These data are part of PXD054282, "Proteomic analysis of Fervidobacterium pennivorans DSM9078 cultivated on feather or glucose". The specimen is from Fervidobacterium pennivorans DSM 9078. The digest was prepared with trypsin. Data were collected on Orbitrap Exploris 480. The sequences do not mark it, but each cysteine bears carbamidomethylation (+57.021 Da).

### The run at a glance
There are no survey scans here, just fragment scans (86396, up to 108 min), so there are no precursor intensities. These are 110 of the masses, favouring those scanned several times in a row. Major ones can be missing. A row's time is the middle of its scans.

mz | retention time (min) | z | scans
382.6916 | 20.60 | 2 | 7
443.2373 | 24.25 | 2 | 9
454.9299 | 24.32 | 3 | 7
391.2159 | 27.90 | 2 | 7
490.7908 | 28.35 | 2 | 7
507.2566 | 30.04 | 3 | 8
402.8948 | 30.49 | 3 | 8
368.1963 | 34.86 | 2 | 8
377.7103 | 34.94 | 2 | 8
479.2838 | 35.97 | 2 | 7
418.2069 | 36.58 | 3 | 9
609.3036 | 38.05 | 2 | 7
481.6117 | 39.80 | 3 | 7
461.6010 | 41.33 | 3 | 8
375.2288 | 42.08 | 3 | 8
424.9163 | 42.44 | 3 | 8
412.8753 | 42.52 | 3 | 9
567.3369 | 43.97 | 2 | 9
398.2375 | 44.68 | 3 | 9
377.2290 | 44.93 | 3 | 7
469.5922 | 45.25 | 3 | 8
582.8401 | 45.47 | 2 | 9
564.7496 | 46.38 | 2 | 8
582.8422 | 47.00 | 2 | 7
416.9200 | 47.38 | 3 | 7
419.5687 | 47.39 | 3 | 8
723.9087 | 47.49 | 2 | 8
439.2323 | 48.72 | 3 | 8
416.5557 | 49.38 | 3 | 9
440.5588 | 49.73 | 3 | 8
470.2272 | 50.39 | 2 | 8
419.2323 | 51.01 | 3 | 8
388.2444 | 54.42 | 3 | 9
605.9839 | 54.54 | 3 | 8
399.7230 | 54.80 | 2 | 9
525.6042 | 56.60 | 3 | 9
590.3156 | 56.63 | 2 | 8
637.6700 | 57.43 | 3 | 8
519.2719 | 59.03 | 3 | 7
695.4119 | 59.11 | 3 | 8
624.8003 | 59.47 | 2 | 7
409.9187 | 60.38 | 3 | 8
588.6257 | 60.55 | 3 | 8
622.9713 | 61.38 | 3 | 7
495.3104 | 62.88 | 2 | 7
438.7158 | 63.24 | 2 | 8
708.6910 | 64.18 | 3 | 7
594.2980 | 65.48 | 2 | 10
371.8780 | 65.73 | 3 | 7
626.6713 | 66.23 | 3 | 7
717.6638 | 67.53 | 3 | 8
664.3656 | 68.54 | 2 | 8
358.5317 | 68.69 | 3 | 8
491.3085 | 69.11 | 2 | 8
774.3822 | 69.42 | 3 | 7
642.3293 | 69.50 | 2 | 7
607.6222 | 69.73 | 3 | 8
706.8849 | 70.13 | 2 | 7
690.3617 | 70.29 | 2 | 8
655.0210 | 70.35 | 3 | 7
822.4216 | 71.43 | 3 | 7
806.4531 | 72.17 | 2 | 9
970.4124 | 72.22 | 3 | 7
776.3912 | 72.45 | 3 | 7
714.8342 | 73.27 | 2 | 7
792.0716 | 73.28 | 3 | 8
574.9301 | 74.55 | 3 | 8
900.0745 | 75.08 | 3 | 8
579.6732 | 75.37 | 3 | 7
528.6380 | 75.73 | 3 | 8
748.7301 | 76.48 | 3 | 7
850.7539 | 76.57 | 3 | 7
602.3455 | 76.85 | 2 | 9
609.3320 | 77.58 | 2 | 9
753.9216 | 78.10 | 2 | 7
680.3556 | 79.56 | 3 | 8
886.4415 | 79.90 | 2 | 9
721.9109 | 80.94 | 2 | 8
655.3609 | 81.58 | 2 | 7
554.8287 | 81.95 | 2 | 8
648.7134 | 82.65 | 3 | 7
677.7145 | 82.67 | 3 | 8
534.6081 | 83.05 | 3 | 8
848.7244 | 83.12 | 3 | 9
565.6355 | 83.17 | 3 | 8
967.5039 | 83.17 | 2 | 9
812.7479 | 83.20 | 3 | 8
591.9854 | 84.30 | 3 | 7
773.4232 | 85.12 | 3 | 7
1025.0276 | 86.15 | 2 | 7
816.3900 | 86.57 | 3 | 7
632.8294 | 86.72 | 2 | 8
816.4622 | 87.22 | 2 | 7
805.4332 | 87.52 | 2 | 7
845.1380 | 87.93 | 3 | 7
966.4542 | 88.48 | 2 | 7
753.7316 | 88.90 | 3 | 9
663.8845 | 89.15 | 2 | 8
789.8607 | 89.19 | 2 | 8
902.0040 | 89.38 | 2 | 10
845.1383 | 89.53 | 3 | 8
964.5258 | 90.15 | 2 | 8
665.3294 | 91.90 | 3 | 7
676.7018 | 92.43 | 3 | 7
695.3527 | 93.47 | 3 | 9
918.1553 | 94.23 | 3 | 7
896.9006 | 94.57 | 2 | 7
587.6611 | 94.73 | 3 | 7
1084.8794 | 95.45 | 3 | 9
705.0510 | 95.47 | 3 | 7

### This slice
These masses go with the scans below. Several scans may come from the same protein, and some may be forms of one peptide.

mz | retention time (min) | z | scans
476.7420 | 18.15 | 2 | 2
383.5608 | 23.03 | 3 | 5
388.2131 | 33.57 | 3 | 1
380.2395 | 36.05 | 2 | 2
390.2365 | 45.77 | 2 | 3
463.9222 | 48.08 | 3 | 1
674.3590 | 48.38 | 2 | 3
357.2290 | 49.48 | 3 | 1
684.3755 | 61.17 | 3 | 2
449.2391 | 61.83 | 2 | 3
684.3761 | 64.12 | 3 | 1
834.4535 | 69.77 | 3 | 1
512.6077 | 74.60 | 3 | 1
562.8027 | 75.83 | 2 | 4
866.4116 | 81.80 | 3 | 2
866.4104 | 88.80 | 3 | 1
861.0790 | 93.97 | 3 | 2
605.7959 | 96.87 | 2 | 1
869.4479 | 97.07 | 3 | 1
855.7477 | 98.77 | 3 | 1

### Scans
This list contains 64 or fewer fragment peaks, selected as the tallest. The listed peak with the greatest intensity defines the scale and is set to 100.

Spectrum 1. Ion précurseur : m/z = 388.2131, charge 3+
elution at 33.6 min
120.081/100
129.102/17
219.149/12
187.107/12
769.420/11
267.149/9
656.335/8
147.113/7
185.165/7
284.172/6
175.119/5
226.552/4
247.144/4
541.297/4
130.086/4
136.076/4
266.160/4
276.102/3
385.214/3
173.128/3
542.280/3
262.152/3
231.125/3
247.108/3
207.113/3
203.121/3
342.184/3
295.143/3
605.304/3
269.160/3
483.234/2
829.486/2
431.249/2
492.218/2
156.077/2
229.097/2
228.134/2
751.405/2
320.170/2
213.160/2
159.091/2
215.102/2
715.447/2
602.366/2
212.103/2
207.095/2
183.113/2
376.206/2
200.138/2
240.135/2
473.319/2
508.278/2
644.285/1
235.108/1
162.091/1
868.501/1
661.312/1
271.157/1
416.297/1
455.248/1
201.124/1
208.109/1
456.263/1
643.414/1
Match: FFVLDEKHK
Chance of being right: 0.99
Lower-ranked matches: nothing close
Protein: Vitamin B12-dependent ribonucleotide reductase (Ferpe_0850, H9UBS3)
Marked peaks: 120.081 is Imm-F, 129.102 is y1-H2O, 219.149 is internal FV-CO, 769.420 is y6, 267.149 is a2, 656.335 is y5, 147.113 is y1, 185.165 is internal VL-CO, 284.172 is y2, 247.144 is internal FV, 130.086 is y1-NH3, 266.160 is y2-H2O, 385.214 is y6²⁺, 262.152 is y4-H2O²⁺, 295.143 is b2, 751.405 is y6-H2O, 213.160 is internal VL, 508.278 is y8²⁺, 271.157 is y4²⁺

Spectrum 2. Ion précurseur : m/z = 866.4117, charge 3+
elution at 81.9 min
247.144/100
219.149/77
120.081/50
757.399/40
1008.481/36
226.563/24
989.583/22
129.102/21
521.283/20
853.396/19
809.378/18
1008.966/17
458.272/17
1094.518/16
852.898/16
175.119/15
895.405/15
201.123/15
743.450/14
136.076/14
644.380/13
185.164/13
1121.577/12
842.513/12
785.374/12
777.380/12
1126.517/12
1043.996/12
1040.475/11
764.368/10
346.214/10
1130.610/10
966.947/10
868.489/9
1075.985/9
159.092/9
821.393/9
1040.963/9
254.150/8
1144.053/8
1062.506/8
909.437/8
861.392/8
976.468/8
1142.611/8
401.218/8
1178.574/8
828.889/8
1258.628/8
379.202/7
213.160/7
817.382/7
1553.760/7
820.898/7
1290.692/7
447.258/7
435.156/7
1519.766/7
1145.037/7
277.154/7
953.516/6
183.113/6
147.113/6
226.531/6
Match: VFVTAM(+15.99)DISPM(+15.99)DHLLMQDAFQR
Chance of being right: 0.99
Lower-ranked matches: nothing close
Protein: Vitamin B12-dependent ribonucleotide reductase (Ferpe_0850, H9UBS3)
Marked peaks: 247.144 is b2, 219.149 is a2, 120.081 is Imm-F, 1008.481 is y8, 521.283 is y4, 853.396 is y14²⁺ isotope, 809.378 is y13²⁺, 1094.518 is y19-CH4SO²⁺, 852.898 is y14²⁺, 175.119 is y1, 895.405 is y7, 201.123 is internal VT, 1121.577 is y9, 777.380 is y13-CH4SO²⁺, 1126.517 is y19²⁺, 1040.475 is y17²⁺, 764.368 is y6, 346.214 is b3, 966.947 is y16²⁺, 1075.985 is y18²⁺, 821.393 is y14-CH4SO²⁺ isotope, 909.437 is y15²⁺, 1258.628 is y10, 1553.760 is y13-CH4SO, 820.898 is y14-CH4SO²⁺, 447.258 is b4, 435.156 is internal TAM(+15.99)D, 183.113 is internal VT-H2O
Probably mixed in: VINDSDVFVVSVPSVR/2 at m/z 866.47, with 213.160 is b2, 458.272 is y4, 842.513 is y8, 989.583 is y9, 1519.766 is y14

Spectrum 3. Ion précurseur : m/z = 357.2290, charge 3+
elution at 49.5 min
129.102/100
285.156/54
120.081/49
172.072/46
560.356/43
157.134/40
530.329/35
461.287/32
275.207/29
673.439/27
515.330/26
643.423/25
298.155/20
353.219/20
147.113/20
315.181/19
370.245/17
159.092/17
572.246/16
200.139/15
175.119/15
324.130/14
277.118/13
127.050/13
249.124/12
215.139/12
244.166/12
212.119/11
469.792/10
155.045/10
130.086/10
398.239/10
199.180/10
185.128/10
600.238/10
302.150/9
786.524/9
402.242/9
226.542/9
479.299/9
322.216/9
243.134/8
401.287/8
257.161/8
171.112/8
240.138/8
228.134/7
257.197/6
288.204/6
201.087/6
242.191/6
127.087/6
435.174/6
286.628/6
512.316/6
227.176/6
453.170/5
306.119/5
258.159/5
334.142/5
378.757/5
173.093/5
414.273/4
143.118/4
Match: LEALKLNIR
Chance of being right: 0.90
Lower-ranked matches: nothing close
Protein: Vitamin B12-dependent ribonucleotide reductase (Ferpe_0850, H9UBS3)
Marked peaks: 515.330 is y4, 643.423 is y5, 370.245 is y6-NH3²⁺, 175.119 is y1, 215.139 is a2, 469.792 is y8-H2O²⁺, 402.242 is y3, 322.216 is y5²⁺, 243.134 is b2, 288.204 is y2, 378.757 is y6²⁺, 414.273 is y7²⁺

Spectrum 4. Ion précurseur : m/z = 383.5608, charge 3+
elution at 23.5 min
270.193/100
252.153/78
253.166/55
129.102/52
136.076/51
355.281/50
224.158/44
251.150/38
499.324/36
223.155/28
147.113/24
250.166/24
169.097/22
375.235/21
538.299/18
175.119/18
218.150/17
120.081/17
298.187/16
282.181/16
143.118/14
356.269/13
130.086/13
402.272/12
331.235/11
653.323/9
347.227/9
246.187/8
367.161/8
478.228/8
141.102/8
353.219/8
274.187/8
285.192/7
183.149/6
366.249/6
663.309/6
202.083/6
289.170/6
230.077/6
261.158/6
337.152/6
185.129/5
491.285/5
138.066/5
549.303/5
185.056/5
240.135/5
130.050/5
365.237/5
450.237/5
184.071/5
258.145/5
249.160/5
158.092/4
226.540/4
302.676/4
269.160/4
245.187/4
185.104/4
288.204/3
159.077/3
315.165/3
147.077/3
Match: VKGTYTPALAK
Chance of being right: 0.99
Lower-ranked matches: nothing close
Protein: Vitamin B12-dependent ribonucleotide reductase (Ferpe_0850, H9UBS3)
Marked peaks: 129.102 is y1-H2O, 136.076 is Imm-Y, 499.324 is y5, 147.113 is y1, 250.166 is y5²⁺, 218.150 is y2, 130.086 is y1-NH3, 402.272 is y4, 331.235 is y3, 285.192 is b3, 549.303 is b5

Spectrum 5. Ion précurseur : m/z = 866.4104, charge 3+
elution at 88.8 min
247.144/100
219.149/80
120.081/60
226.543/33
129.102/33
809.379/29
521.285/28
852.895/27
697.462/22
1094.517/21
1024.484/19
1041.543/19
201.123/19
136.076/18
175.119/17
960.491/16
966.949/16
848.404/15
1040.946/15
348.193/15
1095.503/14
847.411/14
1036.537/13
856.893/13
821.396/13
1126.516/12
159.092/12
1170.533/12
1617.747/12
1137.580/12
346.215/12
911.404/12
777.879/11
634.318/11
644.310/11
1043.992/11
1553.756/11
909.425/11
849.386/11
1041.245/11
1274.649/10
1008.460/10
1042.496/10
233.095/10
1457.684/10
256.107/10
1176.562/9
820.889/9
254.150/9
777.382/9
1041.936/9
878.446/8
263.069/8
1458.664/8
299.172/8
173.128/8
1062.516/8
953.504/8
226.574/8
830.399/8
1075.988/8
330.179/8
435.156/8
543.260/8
The same precursor as scan 2, but 7 min later. A modification may sit on another residue here, which would move the fragments between the two sites. The peaks in common include scan 2's y1, y4, y13²⁺, y14²⁺, y15²⁺, y16²⁺, y18²⁺ and y19²⁺.
Match: VFVTAM(+15.99)DISPMDHLLM(+15.99)QDAFQR
Chance of being right: 0.99
Lower-ranked matches: nothing close
Protein: Vitamin B12-dependent ribonucleotide reductase (Ferpe_0850, H9UBS3)
Marked peaks: 247.144 is b2, 219.149 is a2, 120.081 is Imm-F, 809.379 is y13²⁺, 521.285 is y4, 852.895 is y14²⁺, 1094.517 is y19-CH4SO²⁺, 1024.484 is y8, 201.123 is internal VT, 175.119 is y1, 960.491 is y8-CH4SO, 966.949 is y16²⁺, 348.193 is internal FVT, 847.411 is y7-CH4SO, 1126.516 is y19²⁺, 1617.747 is y13, 1137.580 is y9, 346.215 is b3, 911.404 is y7, 777.879 is y13-CH4SO²⁺ isotope, 1043.992 is y18-CH4SO²⁺, 1553.756 is y13-CH4SO, 909.425 is y15²⁺, 1274.649 is y10, 777.382 is y13-CH4SO²⁺, 263.069 is internal M(+15.99)D, 173.128 is internal VT-CO, 1075.988 is y18²⁺, 330.179 is internal FVT-H2O, 435.156 is internal TAM(+15.99)D

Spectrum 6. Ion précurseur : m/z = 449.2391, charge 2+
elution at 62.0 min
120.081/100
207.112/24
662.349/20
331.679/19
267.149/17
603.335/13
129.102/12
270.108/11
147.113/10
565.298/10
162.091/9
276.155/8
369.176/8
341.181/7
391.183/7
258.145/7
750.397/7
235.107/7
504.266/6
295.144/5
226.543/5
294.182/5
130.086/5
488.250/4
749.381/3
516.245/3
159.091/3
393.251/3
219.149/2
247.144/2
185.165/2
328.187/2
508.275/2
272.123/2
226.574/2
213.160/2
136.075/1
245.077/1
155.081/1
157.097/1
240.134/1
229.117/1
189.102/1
Against scan 1, this peptide measures about 265.15 Da lighter. The peaks in common include scan 1's b2 and y1. Shifted by that mass: that scan's y5 to 391.183 (y3 here), y6 to 504.266 (y4 here).
Match: FFVLDEK
Chance of being right: 0.99
Lower-ranked matches: nothing close
Protein: Vitamin B12-dependent ribonucleotide reductase (Ferpe_0850, H9UBS3)
Marked peaks: 120.081 is Imm-F, 267.149 is a2, 603.335 is y5, 129.102 is y1-H2O, 147.113 is y1, 276.155 is y2, 391.183 is y3, 258.145 is y2-H2O, 750.397 is y6, 504.266 is y4, 295.144 is b2, 130.086 is y1-NH3, 219.149 is internal FV-CO, 247.144 is internal FV, 185.165 is internal VL-CO, 328.187 is internal VLD, 213.160 is internal VL, 245.077 is internal DE, 229.117 is internal LD

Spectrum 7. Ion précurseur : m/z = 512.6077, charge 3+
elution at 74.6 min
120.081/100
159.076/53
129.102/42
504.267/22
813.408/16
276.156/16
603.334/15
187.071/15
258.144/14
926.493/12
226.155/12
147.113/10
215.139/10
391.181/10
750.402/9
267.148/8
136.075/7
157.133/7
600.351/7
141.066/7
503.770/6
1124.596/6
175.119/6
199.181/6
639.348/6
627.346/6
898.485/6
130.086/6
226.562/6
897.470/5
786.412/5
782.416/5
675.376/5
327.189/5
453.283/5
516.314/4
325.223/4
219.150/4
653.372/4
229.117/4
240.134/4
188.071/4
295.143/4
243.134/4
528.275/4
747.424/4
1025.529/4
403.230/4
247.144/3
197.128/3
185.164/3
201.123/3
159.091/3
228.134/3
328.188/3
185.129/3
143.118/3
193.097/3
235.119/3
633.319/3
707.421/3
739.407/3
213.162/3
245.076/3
Compared with scan 6, this peptide measures about 638.34 Da heavier. Recurring here: that scan's y1, y2, y3, y4, y5 and y6.
Match: DAPKVQFFVLDEK
Chance of being right: 0.99
Lower-ranked matches: nothing close
Protein: Vitamin B12-dependent ribonucleotide reductase (Ferpe_0850, H9UBS3)
Marked peaks: 120.081 is Imm-F, 159.076 is a2, 129.102 is y1-H2O, 504.267 is y4, 276.156 is y2, 603.334 is y5, 187.071 is b2, 258.144 is y2-H2O, 226.155 is internal PK, 147.113 is y1, 391.181 is y3, 750.402 is y6, 267.148 is internal FF-CO, 600.351 is internal PKVQF, 1124.596 is y9, 639.348 is b6, 130.086 is y1-NH3, 897.470 is y7, 786.412 is b7, 675.376 is y11²⁺, 453.283 is internal PKVQ, 325.223 is internal PKV, 229.117 is internal LD, 295.143 is internal FF, 1025.529 is y8, 247.144 is b5-H2O²⁺, 201.123 is internal LD-CO, 228.134 is internal VQ, 328.188 is internal VLD, 245.076 is internal DE

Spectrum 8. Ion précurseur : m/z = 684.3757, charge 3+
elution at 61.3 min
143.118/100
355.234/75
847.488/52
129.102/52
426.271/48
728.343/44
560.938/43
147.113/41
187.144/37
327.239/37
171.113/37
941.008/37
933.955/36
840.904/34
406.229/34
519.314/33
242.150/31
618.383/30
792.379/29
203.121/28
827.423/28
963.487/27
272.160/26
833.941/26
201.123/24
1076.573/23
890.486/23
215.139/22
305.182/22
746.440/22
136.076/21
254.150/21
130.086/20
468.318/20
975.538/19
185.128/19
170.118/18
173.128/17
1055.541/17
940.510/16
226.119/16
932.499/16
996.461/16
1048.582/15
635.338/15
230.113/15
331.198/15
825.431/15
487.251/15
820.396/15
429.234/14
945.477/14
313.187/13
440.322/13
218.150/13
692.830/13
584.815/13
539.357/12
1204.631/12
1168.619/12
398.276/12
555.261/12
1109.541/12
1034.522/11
Match: GLTIYRDGSLQTQVLTSAK
Chance of being right: 0.99
Lower-ranked matches: nothing close
Protein: Vitamin B12-dependent ribonucleotide reductase (Ferpe_0850, H9UBS3)
Marked peaks: 143.118 is a2, 847.488 is y8, 129.102 is y1-H2O, 147.113 is y1, 187.144 is internal LT-CO, 171.113 is b2, 941.008 is y17²⁺, 406.229 is y4, 519.314 is y5, 242.150 is internal LQ, 618.383 is y6, 963.487 is b9, 272.160 is b3, 833.941 is y15²⁺, 201.123 is y2-NH3, 1076.573 is b10, 890.486 is y16²⁺, 215.139 is internal LT, 305.182 is y3, 746.440 is y7, 136.076 is Imm-Y, 254.150 is b3-H2O, 130.086 is y1-NH3, 975.538 is y9, 932.499 is y17-NH3²⁺, 1048.582 is a10, 230.113 is internal QT, 825.431 is y15-NH3²⁺, 945.477 is b9-H2O, 218.150 is y2, 1204.631 is b11

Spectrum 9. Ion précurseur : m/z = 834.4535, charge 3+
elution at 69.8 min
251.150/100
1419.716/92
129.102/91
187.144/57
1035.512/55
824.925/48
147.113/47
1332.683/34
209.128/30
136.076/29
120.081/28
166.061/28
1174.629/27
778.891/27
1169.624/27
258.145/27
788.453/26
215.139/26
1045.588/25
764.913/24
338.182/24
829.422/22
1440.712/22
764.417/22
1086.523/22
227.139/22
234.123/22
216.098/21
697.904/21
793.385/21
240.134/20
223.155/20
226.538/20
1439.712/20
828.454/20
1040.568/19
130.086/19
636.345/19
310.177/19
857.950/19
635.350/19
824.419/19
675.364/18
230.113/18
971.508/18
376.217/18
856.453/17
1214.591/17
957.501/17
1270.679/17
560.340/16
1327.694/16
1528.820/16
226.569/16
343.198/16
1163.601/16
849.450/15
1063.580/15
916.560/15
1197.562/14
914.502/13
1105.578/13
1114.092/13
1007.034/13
Match: no peptide assigned
Several fragments fit a peptide of similar m/z: LHSYEALTNAFLYK/2 at m/z 835.43, with 147.113 is y1, 251.150 is b2, 310.177 is y2, 338.182 is b3, 856.453 is y7, 1169.624 is y10, 1332.683 is y11, 1419.716 is y12

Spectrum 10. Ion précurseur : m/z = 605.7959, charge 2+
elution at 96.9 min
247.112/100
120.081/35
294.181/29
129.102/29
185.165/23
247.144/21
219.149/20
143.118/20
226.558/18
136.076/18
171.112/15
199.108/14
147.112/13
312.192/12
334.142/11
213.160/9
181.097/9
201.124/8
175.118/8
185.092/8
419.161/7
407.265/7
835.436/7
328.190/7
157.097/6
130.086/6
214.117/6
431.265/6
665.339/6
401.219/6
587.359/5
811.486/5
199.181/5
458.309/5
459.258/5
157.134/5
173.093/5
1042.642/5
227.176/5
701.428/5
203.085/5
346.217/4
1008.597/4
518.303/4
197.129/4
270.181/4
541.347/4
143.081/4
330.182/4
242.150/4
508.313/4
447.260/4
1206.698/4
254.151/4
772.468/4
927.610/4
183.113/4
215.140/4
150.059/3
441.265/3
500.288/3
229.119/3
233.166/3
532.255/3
Against scan 2, the neutral mass is about 1386.64 Da lighter. Shared peaks include that scan's b2, b3 and b4.
Match: VFVTAMDISPM
Chance of being right: 0.99
Lower-ranked matches: nothing close
Protein: Vitamin B12-dependent ribonucleotide reductase (Ferpe_0850, H9UBS3)
Marked peaks: 247.112 is y2, 120.081 is Imm-F, 247.144 is b2, 219.149 is a2, 334.142 is y3, 419.161 is internal TAMD, 346.217 is b3, 518.303 is b5, 447.260 is b4, 150.059 is y1, 500.288 is b5-H2O

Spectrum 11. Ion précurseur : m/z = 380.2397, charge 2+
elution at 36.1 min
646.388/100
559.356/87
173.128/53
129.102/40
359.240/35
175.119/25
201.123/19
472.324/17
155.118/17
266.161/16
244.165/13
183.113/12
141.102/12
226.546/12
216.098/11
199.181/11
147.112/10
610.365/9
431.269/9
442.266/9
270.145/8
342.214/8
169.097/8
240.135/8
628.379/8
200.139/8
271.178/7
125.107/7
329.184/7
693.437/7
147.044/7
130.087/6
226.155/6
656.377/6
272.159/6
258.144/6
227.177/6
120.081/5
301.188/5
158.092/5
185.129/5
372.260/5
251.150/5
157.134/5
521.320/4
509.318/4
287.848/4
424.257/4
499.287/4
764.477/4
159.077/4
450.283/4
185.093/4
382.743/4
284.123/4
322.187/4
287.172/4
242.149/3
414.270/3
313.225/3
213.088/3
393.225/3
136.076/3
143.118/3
Match: LSSIALR
Chance of being right: 0.99
Lower-ranked matches: nothing close
Protein: Vitamin B12-dependent ribonucleotide reductase (Ferpe_0850, H9UBS3)
Marked peaks: 646.388 is y6, 559.356 is y5, 173.128 is a2, 359.240 is y3, 175.119 is y1, 201.123 is b2, 472.324 is y4, 183.113 is b2-H2O, 270.145 is b3-H2O, 342.214 is y3-NH3, 628.379 is y6-H2O, 271.178 is y2-NH3, 272.159 is internal SIA, 158.092 is y1-NH3, 185.129 is internal IA, 157.134 is internal IA-CO

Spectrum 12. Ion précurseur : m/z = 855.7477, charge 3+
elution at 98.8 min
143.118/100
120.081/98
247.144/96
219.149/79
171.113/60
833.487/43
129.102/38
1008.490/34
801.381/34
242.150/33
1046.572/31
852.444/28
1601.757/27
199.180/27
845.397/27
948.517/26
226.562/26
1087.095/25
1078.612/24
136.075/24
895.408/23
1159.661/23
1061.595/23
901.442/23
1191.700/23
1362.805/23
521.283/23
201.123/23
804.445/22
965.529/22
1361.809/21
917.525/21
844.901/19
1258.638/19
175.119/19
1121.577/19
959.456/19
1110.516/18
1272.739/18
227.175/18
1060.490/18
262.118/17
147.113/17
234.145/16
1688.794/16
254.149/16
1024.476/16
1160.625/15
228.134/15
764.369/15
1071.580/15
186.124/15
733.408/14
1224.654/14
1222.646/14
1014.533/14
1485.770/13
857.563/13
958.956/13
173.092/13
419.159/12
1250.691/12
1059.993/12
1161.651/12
Compared with scan 5, this peptide measures about 31.99 Da lighter. Shared peaks include that scan's b2, y1 and y4. Moved by the same mass, divided by the ion's charge: scan 5's y18²⁺ to 1059.993, y19²⁺ to 1110.516.
Match: VFVTAMDISPMDHLLMQDAFQR
Chance of being right: 0.99
Lower-ranked matches: nothing close
Protein: Vitamin B12-dependent ribonucleotide reductase (Ferpe_0850, H9UBS3)
Marked peaks: 120.081 is Imm-F, 247.144 is b2, 219.149 is a2, 1008.490 is y8, 801.381 is y13²⁺, 1601.757 is y13, 845.397 is y14²⁺ isotope, 895.408 is y7, 901.442 is b16²⁺, 521.283 is y4, 844.901 is y14²⁺, 1258.638 is y10, 175.119 is y1, 1121.577 is y9, 959.456 is y16²⁺ isotope, 1110.516 is y19²⁺, 1060.490 is y18²⁺ isotope, 1688.794 is y14, 1024.476 is y17²⁺, 764.369 is b7, 958.956 is y16²⁺, 419.159 is internal TAMD, 1059.993 is y18²⁺

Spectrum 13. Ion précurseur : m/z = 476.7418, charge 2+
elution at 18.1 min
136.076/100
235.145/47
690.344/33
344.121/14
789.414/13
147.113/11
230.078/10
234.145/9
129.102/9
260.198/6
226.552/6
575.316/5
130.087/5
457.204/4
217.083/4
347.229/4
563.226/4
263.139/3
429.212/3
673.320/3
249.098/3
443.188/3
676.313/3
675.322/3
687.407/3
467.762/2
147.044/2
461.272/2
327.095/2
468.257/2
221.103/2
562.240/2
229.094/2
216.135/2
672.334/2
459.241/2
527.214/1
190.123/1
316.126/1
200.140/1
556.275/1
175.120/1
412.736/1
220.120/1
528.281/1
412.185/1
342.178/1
Match: YVDNNISK
Chance of being right: 0.99
Lower-ranked matches: nothing close
Protein: Vitamin B12-dependent ribonucleotide reductase (Ferpe_0850, H9UBS3)
Marked peaks: 136.076 is Imm-Y, 235.145 is a2, 690.344 is y6, 344.121 is internal DNN, 789.414 is y7, 147.113 is y1, 230.078 is internal DN, 234.145 is y2, 129.102 is y1-H2O, 575.316 is y5, 130.087 is y1-NH3, 457.204 is internal DNNI, 347.229 is y3, 263.139 is b2, 429.212 is internal NNIS, 673.320 is y6-NH3, 443.188 is internal VDNN, 461.272 is y4, 229.094 is internal NN, 216.135 is y2-H2O, 672.334 is y6-H2O, 342.178 is internal NNI

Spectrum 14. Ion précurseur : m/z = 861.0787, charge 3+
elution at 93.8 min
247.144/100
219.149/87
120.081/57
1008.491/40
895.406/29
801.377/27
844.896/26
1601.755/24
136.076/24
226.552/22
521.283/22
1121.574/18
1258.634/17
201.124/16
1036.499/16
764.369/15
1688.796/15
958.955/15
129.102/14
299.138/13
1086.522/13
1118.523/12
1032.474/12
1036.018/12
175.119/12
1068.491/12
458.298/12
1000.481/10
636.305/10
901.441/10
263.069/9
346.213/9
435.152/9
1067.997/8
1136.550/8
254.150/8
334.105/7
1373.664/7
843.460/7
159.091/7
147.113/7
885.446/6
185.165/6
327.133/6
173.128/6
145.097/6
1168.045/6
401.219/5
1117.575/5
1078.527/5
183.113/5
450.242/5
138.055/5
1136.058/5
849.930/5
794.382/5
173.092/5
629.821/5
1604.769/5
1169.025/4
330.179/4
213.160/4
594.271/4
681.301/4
Compared with scan 5, the neutral mass is about 16.00 Da lighter. The peaks in common include scan 5's b2, b3, y1 and y4. Moved by the same mass: that scan's y7 to 895.406, y8 to 1008.491, y9 to 1121.574, y10 to 1258.634, y13 to 1601.755.
Match: VFVTAM(+15.99)DISPMDHLLMQDAFQR
Chance of being right: 0.99
Lower-ranked matches: nothing close
Protein: Vitamin B12-dependent ribonucleotide reductase (Ferpe_0850, H9UBS3)
Marked peaks: 247.144 is b2, 219.149 is a2, 120.081 is Imm-F, 1008.491 is y8, 895.406 is y7, 801.377 is y13²⁺, 844.896 is y14²⁺, 1601.755 is y13, 521.283 is y4, 1121.574 is y9, 1258.634 is y10, 201.124 is internal VT, 764.369 is y6, 1688.796 is y14, 958.955 is y16²⁺, 1118.523 is y19²⁺, 1032.474 is y17²⁺, 175.119 is y1, 1068.491 is y18²⁺ isotope, 636.305 is y5, 901.441 is y15²⁺, 263.069 is internal M(+15.99)D, 346.213 is b3, 435.152 is internal TAM(+15.99)D, 1067.997 is y18²⁺, 334.105 is internal AM(+15.99)D, 1373.664 is y11, 173.128 is internal VT-CO, 145.097 is internal TA-CO, 1168.045 is y20²⁺, 183.113 is internal VT-H2O, 450.242 is y3, 173.092 is internal TA, 629.821 is y10²⁺, 594.271 is internal PMDHL

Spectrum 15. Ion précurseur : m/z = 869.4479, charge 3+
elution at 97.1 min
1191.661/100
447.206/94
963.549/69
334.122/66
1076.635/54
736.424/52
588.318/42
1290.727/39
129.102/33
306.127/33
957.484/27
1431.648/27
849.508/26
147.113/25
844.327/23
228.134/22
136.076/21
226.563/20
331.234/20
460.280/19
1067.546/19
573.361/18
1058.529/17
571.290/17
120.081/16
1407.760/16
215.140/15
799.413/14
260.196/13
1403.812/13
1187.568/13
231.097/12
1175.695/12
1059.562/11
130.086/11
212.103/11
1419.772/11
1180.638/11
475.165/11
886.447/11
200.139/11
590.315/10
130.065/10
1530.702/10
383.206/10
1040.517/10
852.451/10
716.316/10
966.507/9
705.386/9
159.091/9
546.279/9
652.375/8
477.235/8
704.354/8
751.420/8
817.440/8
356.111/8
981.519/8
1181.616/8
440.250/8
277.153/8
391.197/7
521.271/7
Match: KTINMPNSATEEDVLNIYLEALK
Chance of being right: 0.99
Lower-ranked matches: nothing close
Protein: Vitamin B12-dependent ribonucleotide reductase (Ferpe_0850, H9UBS3)
Marked peaks: 963.549 is y8, 1076.635 is y9, 736.424 is y6, 588.318 is b5, 1290.727 is y11, 129.102 is y1-H2O, 957.484 is b9, 1431.648 is b13, 849.508 is y7, 147.113 is y1, 228.134 is internal IN, 136.076 is Imm-Y, 331.234 is y3, 460.280 is y4, 573.361 is y5, 1058.529 is b10, 571.290 is b5-NH3, 215.140 is internal TI, 799.413 is b7, 260.196 is y2, 1187.568 is b11, 231.097 is internal TE, 1175.695 is y10, 130.086 is y1-NH3, 212.103 is internal PN, 1419.772 is y12, 475.165 is internal TEED, 886.447 is b8, 200.139 is internal IN-CO, 1530.702 is b14, 1040.517 is b10-H2O, 852.451 is y15-NH3²⁺, 716.316 is b13²⁺, 477.235 is internal YLEA, 440.250 is b4-NH3, 277.153 is internal IY, 391.197 is internal NIY

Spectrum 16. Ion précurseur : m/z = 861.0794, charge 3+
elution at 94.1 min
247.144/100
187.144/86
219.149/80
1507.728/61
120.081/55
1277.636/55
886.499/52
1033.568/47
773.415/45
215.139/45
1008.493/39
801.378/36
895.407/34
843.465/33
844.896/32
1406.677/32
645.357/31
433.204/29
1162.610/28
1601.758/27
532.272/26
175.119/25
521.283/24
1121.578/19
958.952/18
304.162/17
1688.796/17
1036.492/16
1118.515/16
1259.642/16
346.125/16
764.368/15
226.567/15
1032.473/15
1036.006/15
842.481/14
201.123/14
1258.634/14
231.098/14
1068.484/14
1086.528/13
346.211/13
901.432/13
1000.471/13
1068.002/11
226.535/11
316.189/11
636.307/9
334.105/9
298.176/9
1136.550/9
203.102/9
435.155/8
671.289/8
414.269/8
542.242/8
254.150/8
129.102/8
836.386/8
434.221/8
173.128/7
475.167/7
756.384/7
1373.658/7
Same precursor as scan 14 and at about the same time. The peaks in common include that scan's y13, y13²⁺, y14, y14²⁺, y15²⁺, y16²⁺, y17²⁺ and y19²⁺.
Match: VFVTAM(+15.99)DISPMDHLLMQDAFQR
Chance of being right: 0.99
Lower-ranked matches: nothing close
Protein: Vitamin B12-dependent ribonucleotide reductase (Ferpe_0850, H9UBS3)
Marked peaks: 247.144 is b2, 219.149 is a2, 120.081 is Imm-F, 1008.493 is y8, 801.378 is y13²⁺, 895.407 is y7, 844.896 is y14²⁺, 1601.758 is y13, 175.119 is y1, 521.283 is y4, 1121.578 is y9, 958.952 is y16²⁺, 1688.796 is y14, 1118.515 is y19²⁺, 1259.642 is y10 isotope, 764.368 is y6, 1032.473 is y17²⁺, 201.123 is internal VT, 1258.634 is y10, 346.211 is b3, 901.432 is y15²⁺, 1000.471 is y17-CH4SO²⁺, 636.307 is y5, 334.105 is internal AM(+15.99)D, 298.176 is internal ISP, 435.155 is internal TAM(+15.99)D, 836.386 is y14-NH3²⁺, 173.128 is internal VT-CO, 1373.658 is y11
Probably mixed in: TLTEDEFLQLVEER/2 at m/z 861.43, with 215.139 is b2, 304.162 is y2, 316.189 is b3, 433.204 is y3, 532.272 is y4, 645.357 is y5, 773.415 is y6, 886.499 is y7, 1033.568 is y8, 1162.610 is y9, 1277.636 is y10, 1406.677 is y11, 1507.728 is y12

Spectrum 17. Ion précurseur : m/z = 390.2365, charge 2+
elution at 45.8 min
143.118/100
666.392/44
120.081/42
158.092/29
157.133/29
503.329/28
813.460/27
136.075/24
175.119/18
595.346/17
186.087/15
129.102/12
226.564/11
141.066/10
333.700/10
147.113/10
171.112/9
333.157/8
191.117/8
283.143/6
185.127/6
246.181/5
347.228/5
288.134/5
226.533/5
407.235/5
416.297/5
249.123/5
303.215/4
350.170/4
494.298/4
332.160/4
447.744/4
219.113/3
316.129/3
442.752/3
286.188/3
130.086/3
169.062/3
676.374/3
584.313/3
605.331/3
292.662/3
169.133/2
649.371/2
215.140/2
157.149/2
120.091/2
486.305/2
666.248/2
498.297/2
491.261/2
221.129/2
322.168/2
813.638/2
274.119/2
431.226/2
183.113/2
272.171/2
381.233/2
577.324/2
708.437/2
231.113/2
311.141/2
Match: unidentified

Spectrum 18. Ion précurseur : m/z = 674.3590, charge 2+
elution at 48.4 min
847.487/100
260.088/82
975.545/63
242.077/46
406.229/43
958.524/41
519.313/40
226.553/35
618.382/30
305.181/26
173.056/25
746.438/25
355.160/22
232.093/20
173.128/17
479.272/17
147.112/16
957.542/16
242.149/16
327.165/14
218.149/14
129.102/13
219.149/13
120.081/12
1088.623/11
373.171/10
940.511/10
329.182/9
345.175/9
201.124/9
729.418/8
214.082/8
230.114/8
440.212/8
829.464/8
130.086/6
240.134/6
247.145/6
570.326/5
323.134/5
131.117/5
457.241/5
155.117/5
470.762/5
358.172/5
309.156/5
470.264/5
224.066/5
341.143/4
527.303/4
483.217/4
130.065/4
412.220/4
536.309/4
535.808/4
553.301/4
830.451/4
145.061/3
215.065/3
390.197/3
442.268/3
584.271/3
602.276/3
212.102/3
Relative to scan 8, this peptide measures about 703.40 Da lighter. Shared peaks include that scan's y2, y3, y4, y5, y6, y7, y8 and y9. Shifted by that mass: scan 8's b9 to 260.088 (b3 here), b10 to 373.171 (b4 here).
Match: DGSLQTQVLTSAK
Chance of being right: 0.99
Lower-ranked matches: nothing close
Protein: Vitamin B12-dependent ribonucleotide reductase (Ferpe_0850, H9UBS3)
Marked peaks: 847.487 is y8, 260.088 is b3, 975.545 is y9, 242.077 is b3-H2O, 406.229 is y4, 958.524 is y9-NH3, 519.313 is y5, 618.382 is y6, 305.181 is y3, 173.056 is b2, 746.438 is y7, 355.160 is b4-H2O, 232.093 is a3, 479.272 is y9-H2O²⁺, 147.112 is y1, 957.542 is y9-H2O, 242.149 is internal LQ, 218.149 is y2, 129.102 is y1-H2O, 1088.623 is y10, 373.171 is b4, 329.182 is internal SLQ, 345.175 is a4, 201.124 is y2-NH3, 729.418 is y7-NH3, 230.114 is internal QT, 130.086 is y1-NH3, 457.241 is internal QTQV, 358.172 is internal QTQ, 483.217 is b5-H2O, 536.309 is y10-NH3²⁺, 535.808 is y10-H2O²⁺, 145.061 is a2, 442.268 is internal TQVL, 584.271 is b6-H2O, 602.276 is b6, 212.102 is internal QT-H2O

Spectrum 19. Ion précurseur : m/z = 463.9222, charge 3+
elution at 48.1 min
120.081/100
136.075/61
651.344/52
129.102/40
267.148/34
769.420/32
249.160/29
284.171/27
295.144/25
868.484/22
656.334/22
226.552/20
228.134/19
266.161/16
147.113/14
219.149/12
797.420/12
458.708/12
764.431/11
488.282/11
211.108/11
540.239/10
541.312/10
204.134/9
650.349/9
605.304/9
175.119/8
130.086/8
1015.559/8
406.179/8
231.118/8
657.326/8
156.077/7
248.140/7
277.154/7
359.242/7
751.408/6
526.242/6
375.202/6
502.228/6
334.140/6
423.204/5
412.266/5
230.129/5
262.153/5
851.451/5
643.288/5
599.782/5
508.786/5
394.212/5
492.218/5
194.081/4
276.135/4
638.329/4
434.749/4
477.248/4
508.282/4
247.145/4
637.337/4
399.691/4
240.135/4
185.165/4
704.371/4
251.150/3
Compared with scan 1, the neutral mass is about 227.13 Da heavier. Shared peaks include that scan's y1, y2, y5, y6 and y8²⁺.
Match: VQFFVLDEKHK
Chance of being right: 0.99
Lower-ranked matches: nothing close
Protein: Vitamin B12-dependent ribonucleotide reductase (Ferpe_0850, H9UBS3)
Marked peaks: 120.081 is Imm-F, 129.102 is y1-H2O, 267.148 is y2-NH3, 769.420 is y6, 284.171 is y2, 295.144 is internal FF, 868.484 is y7, 656.334 is y5, 228.134 is b2, 266.161 is y2-H2O, 147.113 is y1, 219.149 is internal FV-CO, 211.108 is b2-NH3, 541.312 is y4, 130.086 is y1-NH3, 1015.559 is y8, 248.140 is internal QF-CO, 751.408 is y6-H2O, 375.202 is b3, 423.204 is internal QFF, 412.266 is y3, 262.153 is y4-H2O²⁺, 508.786 is y8²⁺ isotope, 394.212 is internal FFV, 276.135 is internal QF, 638.329 is y5-H2O, 434.749 is y7²⁺, 508.282 is y8²⁺, 247.145 is internal FV, 637.337 is y10-NH3²⁺

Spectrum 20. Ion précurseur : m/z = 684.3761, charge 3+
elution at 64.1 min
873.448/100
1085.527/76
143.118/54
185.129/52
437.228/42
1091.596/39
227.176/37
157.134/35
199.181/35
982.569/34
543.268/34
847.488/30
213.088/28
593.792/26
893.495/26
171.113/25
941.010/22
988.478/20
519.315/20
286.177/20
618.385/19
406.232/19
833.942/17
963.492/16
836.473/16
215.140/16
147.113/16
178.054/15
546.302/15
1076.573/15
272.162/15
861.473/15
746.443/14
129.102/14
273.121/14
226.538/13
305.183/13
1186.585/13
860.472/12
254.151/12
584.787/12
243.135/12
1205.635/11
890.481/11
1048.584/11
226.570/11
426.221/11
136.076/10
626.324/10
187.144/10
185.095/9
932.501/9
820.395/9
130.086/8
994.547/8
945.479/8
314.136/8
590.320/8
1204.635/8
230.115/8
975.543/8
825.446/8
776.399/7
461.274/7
The same precursor as scan 8, but 3 min later. Shared peaks include that scan's y5, y6, y7, y8, y9, y15²⁺, y16²⁺ and y17²⁺.
Match: GLTIYRDGSLQTQVLTSAK
Chance of being right: 0.99
Lower-ranked matches: nothing close
Protein: Vitamin B12-dependent ribonucleotide reductase (Ferpe_0850, H9UBS3)
Marked peaks: 143.118 is a2, 847.488 is y8, 171.113 is b2, 941.010 is y17²⁺, 519.315 is y5, 618.385 is y6, 406.232 is y4, 833.942 is y15²⁺, 963.492 is b9, 147.113 is y1, 1076.573 is b10, 272.162 is b3, 746.443 is y7, 129.102 is y1-H2O, 305.183 is y3, 254.151 is b3-H2O, 890.481 is y16²⁺, 1048.584 is a10, 136.076 is Imm-Y, 932.501 is y17-NH3²⁺, 130.086 is y1-NH3, 945.479 is b9-H2O, 1204.635 is b11, 975.543 is y9
Probably mixed in: ILLEYGSANPTGPLTVGHGR/3 at m/z 684.70, with 227.176 is b2, 426.221 is y4, 836.473 is y8, 893.495 is y9, 994.547 is y10, 1091.596 is y11, 1205.635 is y12

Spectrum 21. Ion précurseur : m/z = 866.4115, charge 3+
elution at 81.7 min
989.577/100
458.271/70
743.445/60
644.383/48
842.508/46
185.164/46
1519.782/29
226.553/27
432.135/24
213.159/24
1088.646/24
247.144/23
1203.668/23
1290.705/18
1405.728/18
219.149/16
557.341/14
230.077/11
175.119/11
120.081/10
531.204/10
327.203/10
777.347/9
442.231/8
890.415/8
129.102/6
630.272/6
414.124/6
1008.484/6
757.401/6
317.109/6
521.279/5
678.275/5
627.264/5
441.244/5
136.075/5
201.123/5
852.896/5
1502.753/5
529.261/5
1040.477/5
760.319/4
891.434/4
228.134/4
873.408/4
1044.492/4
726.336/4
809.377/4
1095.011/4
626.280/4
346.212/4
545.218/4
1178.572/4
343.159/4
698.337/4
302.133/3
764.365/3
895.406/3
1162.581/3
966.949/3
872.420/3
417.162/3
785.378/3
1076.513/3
The same precursor as scan 2 and at about the same time. Recurring here: that scan's y4, y6, y7, y8, y13²⁺, y14²⁺, y16²⁺ and y17²⁺.
Match: VFVTAM(+15.99)DISPM(+15.99)DHLLMQDAFQR
Chance of being right: 0.90
Lower-ranked matches: nothing close
Protein: Vitamin B12-dependent ribonucleotide reductase (Ferpe_0850, H9UBS3)
Marked peaks: 247.144 is b2, 219.149 is a2, 175.119 is y1, 120.081 is Imm-F, 1008.484 is y8, 521.279 is y4, 852.896 is y14²⁺, 1040.477 is y17²⁺, 809.377 is y13²⁺, 346.212 is b3, 764.365 is y6, 895.406 is y7, 966.949 is y16²⁺
Probably mixed in: VINDSDVFVVSVPSVR/2 at m/z 866.47, with 213.159 is b2, 327.203 is b3, 442.231 is b4, 458.271 is y4, 529.261 is b5, 557.341 is y5, 842.508 is y8, 989.577 is y9, 1088.646 is y10, 1203.668 is y11, 1290.705 is y12, 1405.728 is y13

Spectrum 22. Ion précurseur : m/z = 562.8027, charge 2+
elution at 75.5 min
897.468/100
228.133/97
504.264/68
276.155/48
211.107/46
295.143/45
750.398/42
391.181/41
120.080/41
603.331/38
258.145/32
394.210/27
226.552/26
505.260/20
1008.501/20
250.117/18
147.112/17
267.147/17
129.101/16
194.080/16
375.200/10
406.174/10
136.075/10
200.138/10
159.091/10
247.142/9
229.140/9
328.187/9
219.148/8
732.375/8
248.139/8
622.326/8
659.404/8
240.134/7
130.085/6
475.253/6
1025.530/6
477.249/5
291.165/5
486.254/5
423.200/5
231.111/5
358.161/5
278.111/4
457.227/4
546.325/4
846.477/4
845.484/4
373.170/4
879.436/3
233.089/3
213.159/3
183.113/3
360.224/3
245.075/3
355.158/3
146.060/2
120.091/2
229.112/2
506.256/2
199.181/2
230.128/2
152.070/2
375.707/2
Compared with scan 6, the neutral mass is about 227.13 Da heavier. The peaks in common include scan 6's y1, y2, y3, y4, y5 and y6.
Match: VQFFVLDEK
Chance of being right: 0.99
Lower-ranked matches: nothing close
Protein: Vitamin B12-dependent ribonucleotide reductase (Ferpe_0850, H9UBS3)
Marked peaks: 897.468 is y7, 228.133 is b2, 504.264 is y4, 276.155 is y2, 211.107 is b2-NH3, 295.143 is internal FF, 750.398 is y6, 391.181 is y3, 120.080 is Imm-F, 603.331 is y5, 258.145 is y2-H2O, 394.210 is internal FFV, 1008.501 is y8-NH3, 147.112 is y1, 267.147 is internal FF-CO, 129.101 is y1-H2O, 375.200 is b3, 200.138 is a2, 247.142 is internal FV, 328.187 is internal VLD, 219.148 is internal FV-CO, 130.085 is y1-NH3, 475.253 is internal FVLD, 1025.530 is y8, 486.254 is y4-H2O, 423.200 is internal QFF, 358.161 is internal LDE, 457.227 is internal VLDE, 373.170 is y3-H2O, 213.159 is internal VL, 360.224 is internal FVL, 245.075 is internal DE, 375.707 is y6²⁺
Probably mixed in: NYWLAAISGK/2 at m/z 561.80, with 278.111 is b2, 291.165 is y3, 546.325 is y6, 659.404 is y7, 845.484 is y8

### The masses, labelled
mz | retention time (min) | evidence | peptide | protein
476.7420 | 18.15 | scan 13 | YVDNNISK | Vitamin B12-dependent ribonucleotide reductase (H9UBS3)
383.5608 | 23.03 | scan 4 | VKGTYTPALAK | Vitamin B12-dependent ribonucleotide reductase (H9UBS3)
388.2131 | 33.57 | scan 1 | FFVLDEKHK | Vitamin B12-dependent ribonucleotide reductase (H9UBS3)
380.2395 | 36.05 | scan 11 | LSSIALR | Vitamin B12-dependent ribonucleotide reductase (H9UBS3)
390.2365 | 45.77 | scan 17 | unknown | -
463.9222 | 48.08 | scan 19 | VQFFVLDEKHK | Vitamin B12-dependent ribonucleotide reductase (H9UBS3)
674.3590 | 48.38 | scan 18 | DGSLQTQVLTSAK | Vitamin B12-dependent ribonucleotide reductase (H9UBS3)
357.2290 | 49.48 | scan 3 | LEALKLNIR | Vitamin B12-dependent ribonucleotide reductase (H9UBS3)
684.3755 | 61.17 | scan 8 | GLTIYRDGSLQTQVLTSAK | Vitamin B12-dependent ribonucleotide reductase (H9UBS3)
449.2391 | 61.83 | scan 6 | FFVLDEK | Vitamin B12-dependent ribonucleotide reductase (H9UBS3)
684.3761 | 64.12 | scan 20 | GLTIYRDGSLQTQVLTSAK | Vitamin B12-dependent ribonucleotide reductase (H9UBS3)
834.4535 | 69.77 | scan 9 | unknown | -
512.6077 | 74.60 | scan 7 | DAPKVQFFVLDEK | Vitamin B12-dependent ribonucleotide reductase (H9UBS3)
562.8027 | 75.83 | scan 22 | VQFFVLDEK | Vitamin B12-dependent ribonucleotide reductase (H9UBS3)
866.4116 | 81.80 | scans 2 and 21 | VFVTAM(+15.99)DISPM(+15.99)DHLLMQDAFQR | Vitamin B12-dependent ribonucleotide reductase (H9UBS3)
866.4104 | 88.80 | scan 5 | VFVTAM(+15.99)DISPMDHLLM(+15.99)QDAFQR | Vitamin B12-dependent ribonucleotide reductase (H9UBS3)
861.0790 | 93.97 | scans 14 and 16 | VFVTAM(+15.99)DISPMDHLLMQDAFQR | Vitamin B12-dependent ribonucleotide reductase (H9UBS3)
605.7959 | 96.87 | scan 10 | VFVTAMDISPM | Vitamin B12-dependent ribonucleotide reductase (H9UBS3)
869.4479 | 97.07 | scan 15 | KTINMPNSATEEDVLNIYLEALK | Vitamin B12-dependent ribonucleotide reductase (H9UBS3)
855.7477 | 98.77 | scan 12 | VFVTAMDISPMDHLLMQDAFQR | Vitamin B12-dependent ribonucleotide reductase (H9UBS3)

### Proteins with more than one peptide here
- Scans 1, 2, 3, 4, 5, 6, 7, 8, 10, 11, 12, 13, 14, 15, 16, 18, 19, 20, 21 and 22: 14 peptides of Vitamin B12-dependent ribonucleotide reductase (Ferpe_0850, H9UBS3). These scans cover residues 577-651, 657-671, 725-731 and 746-756 of its 844 residues.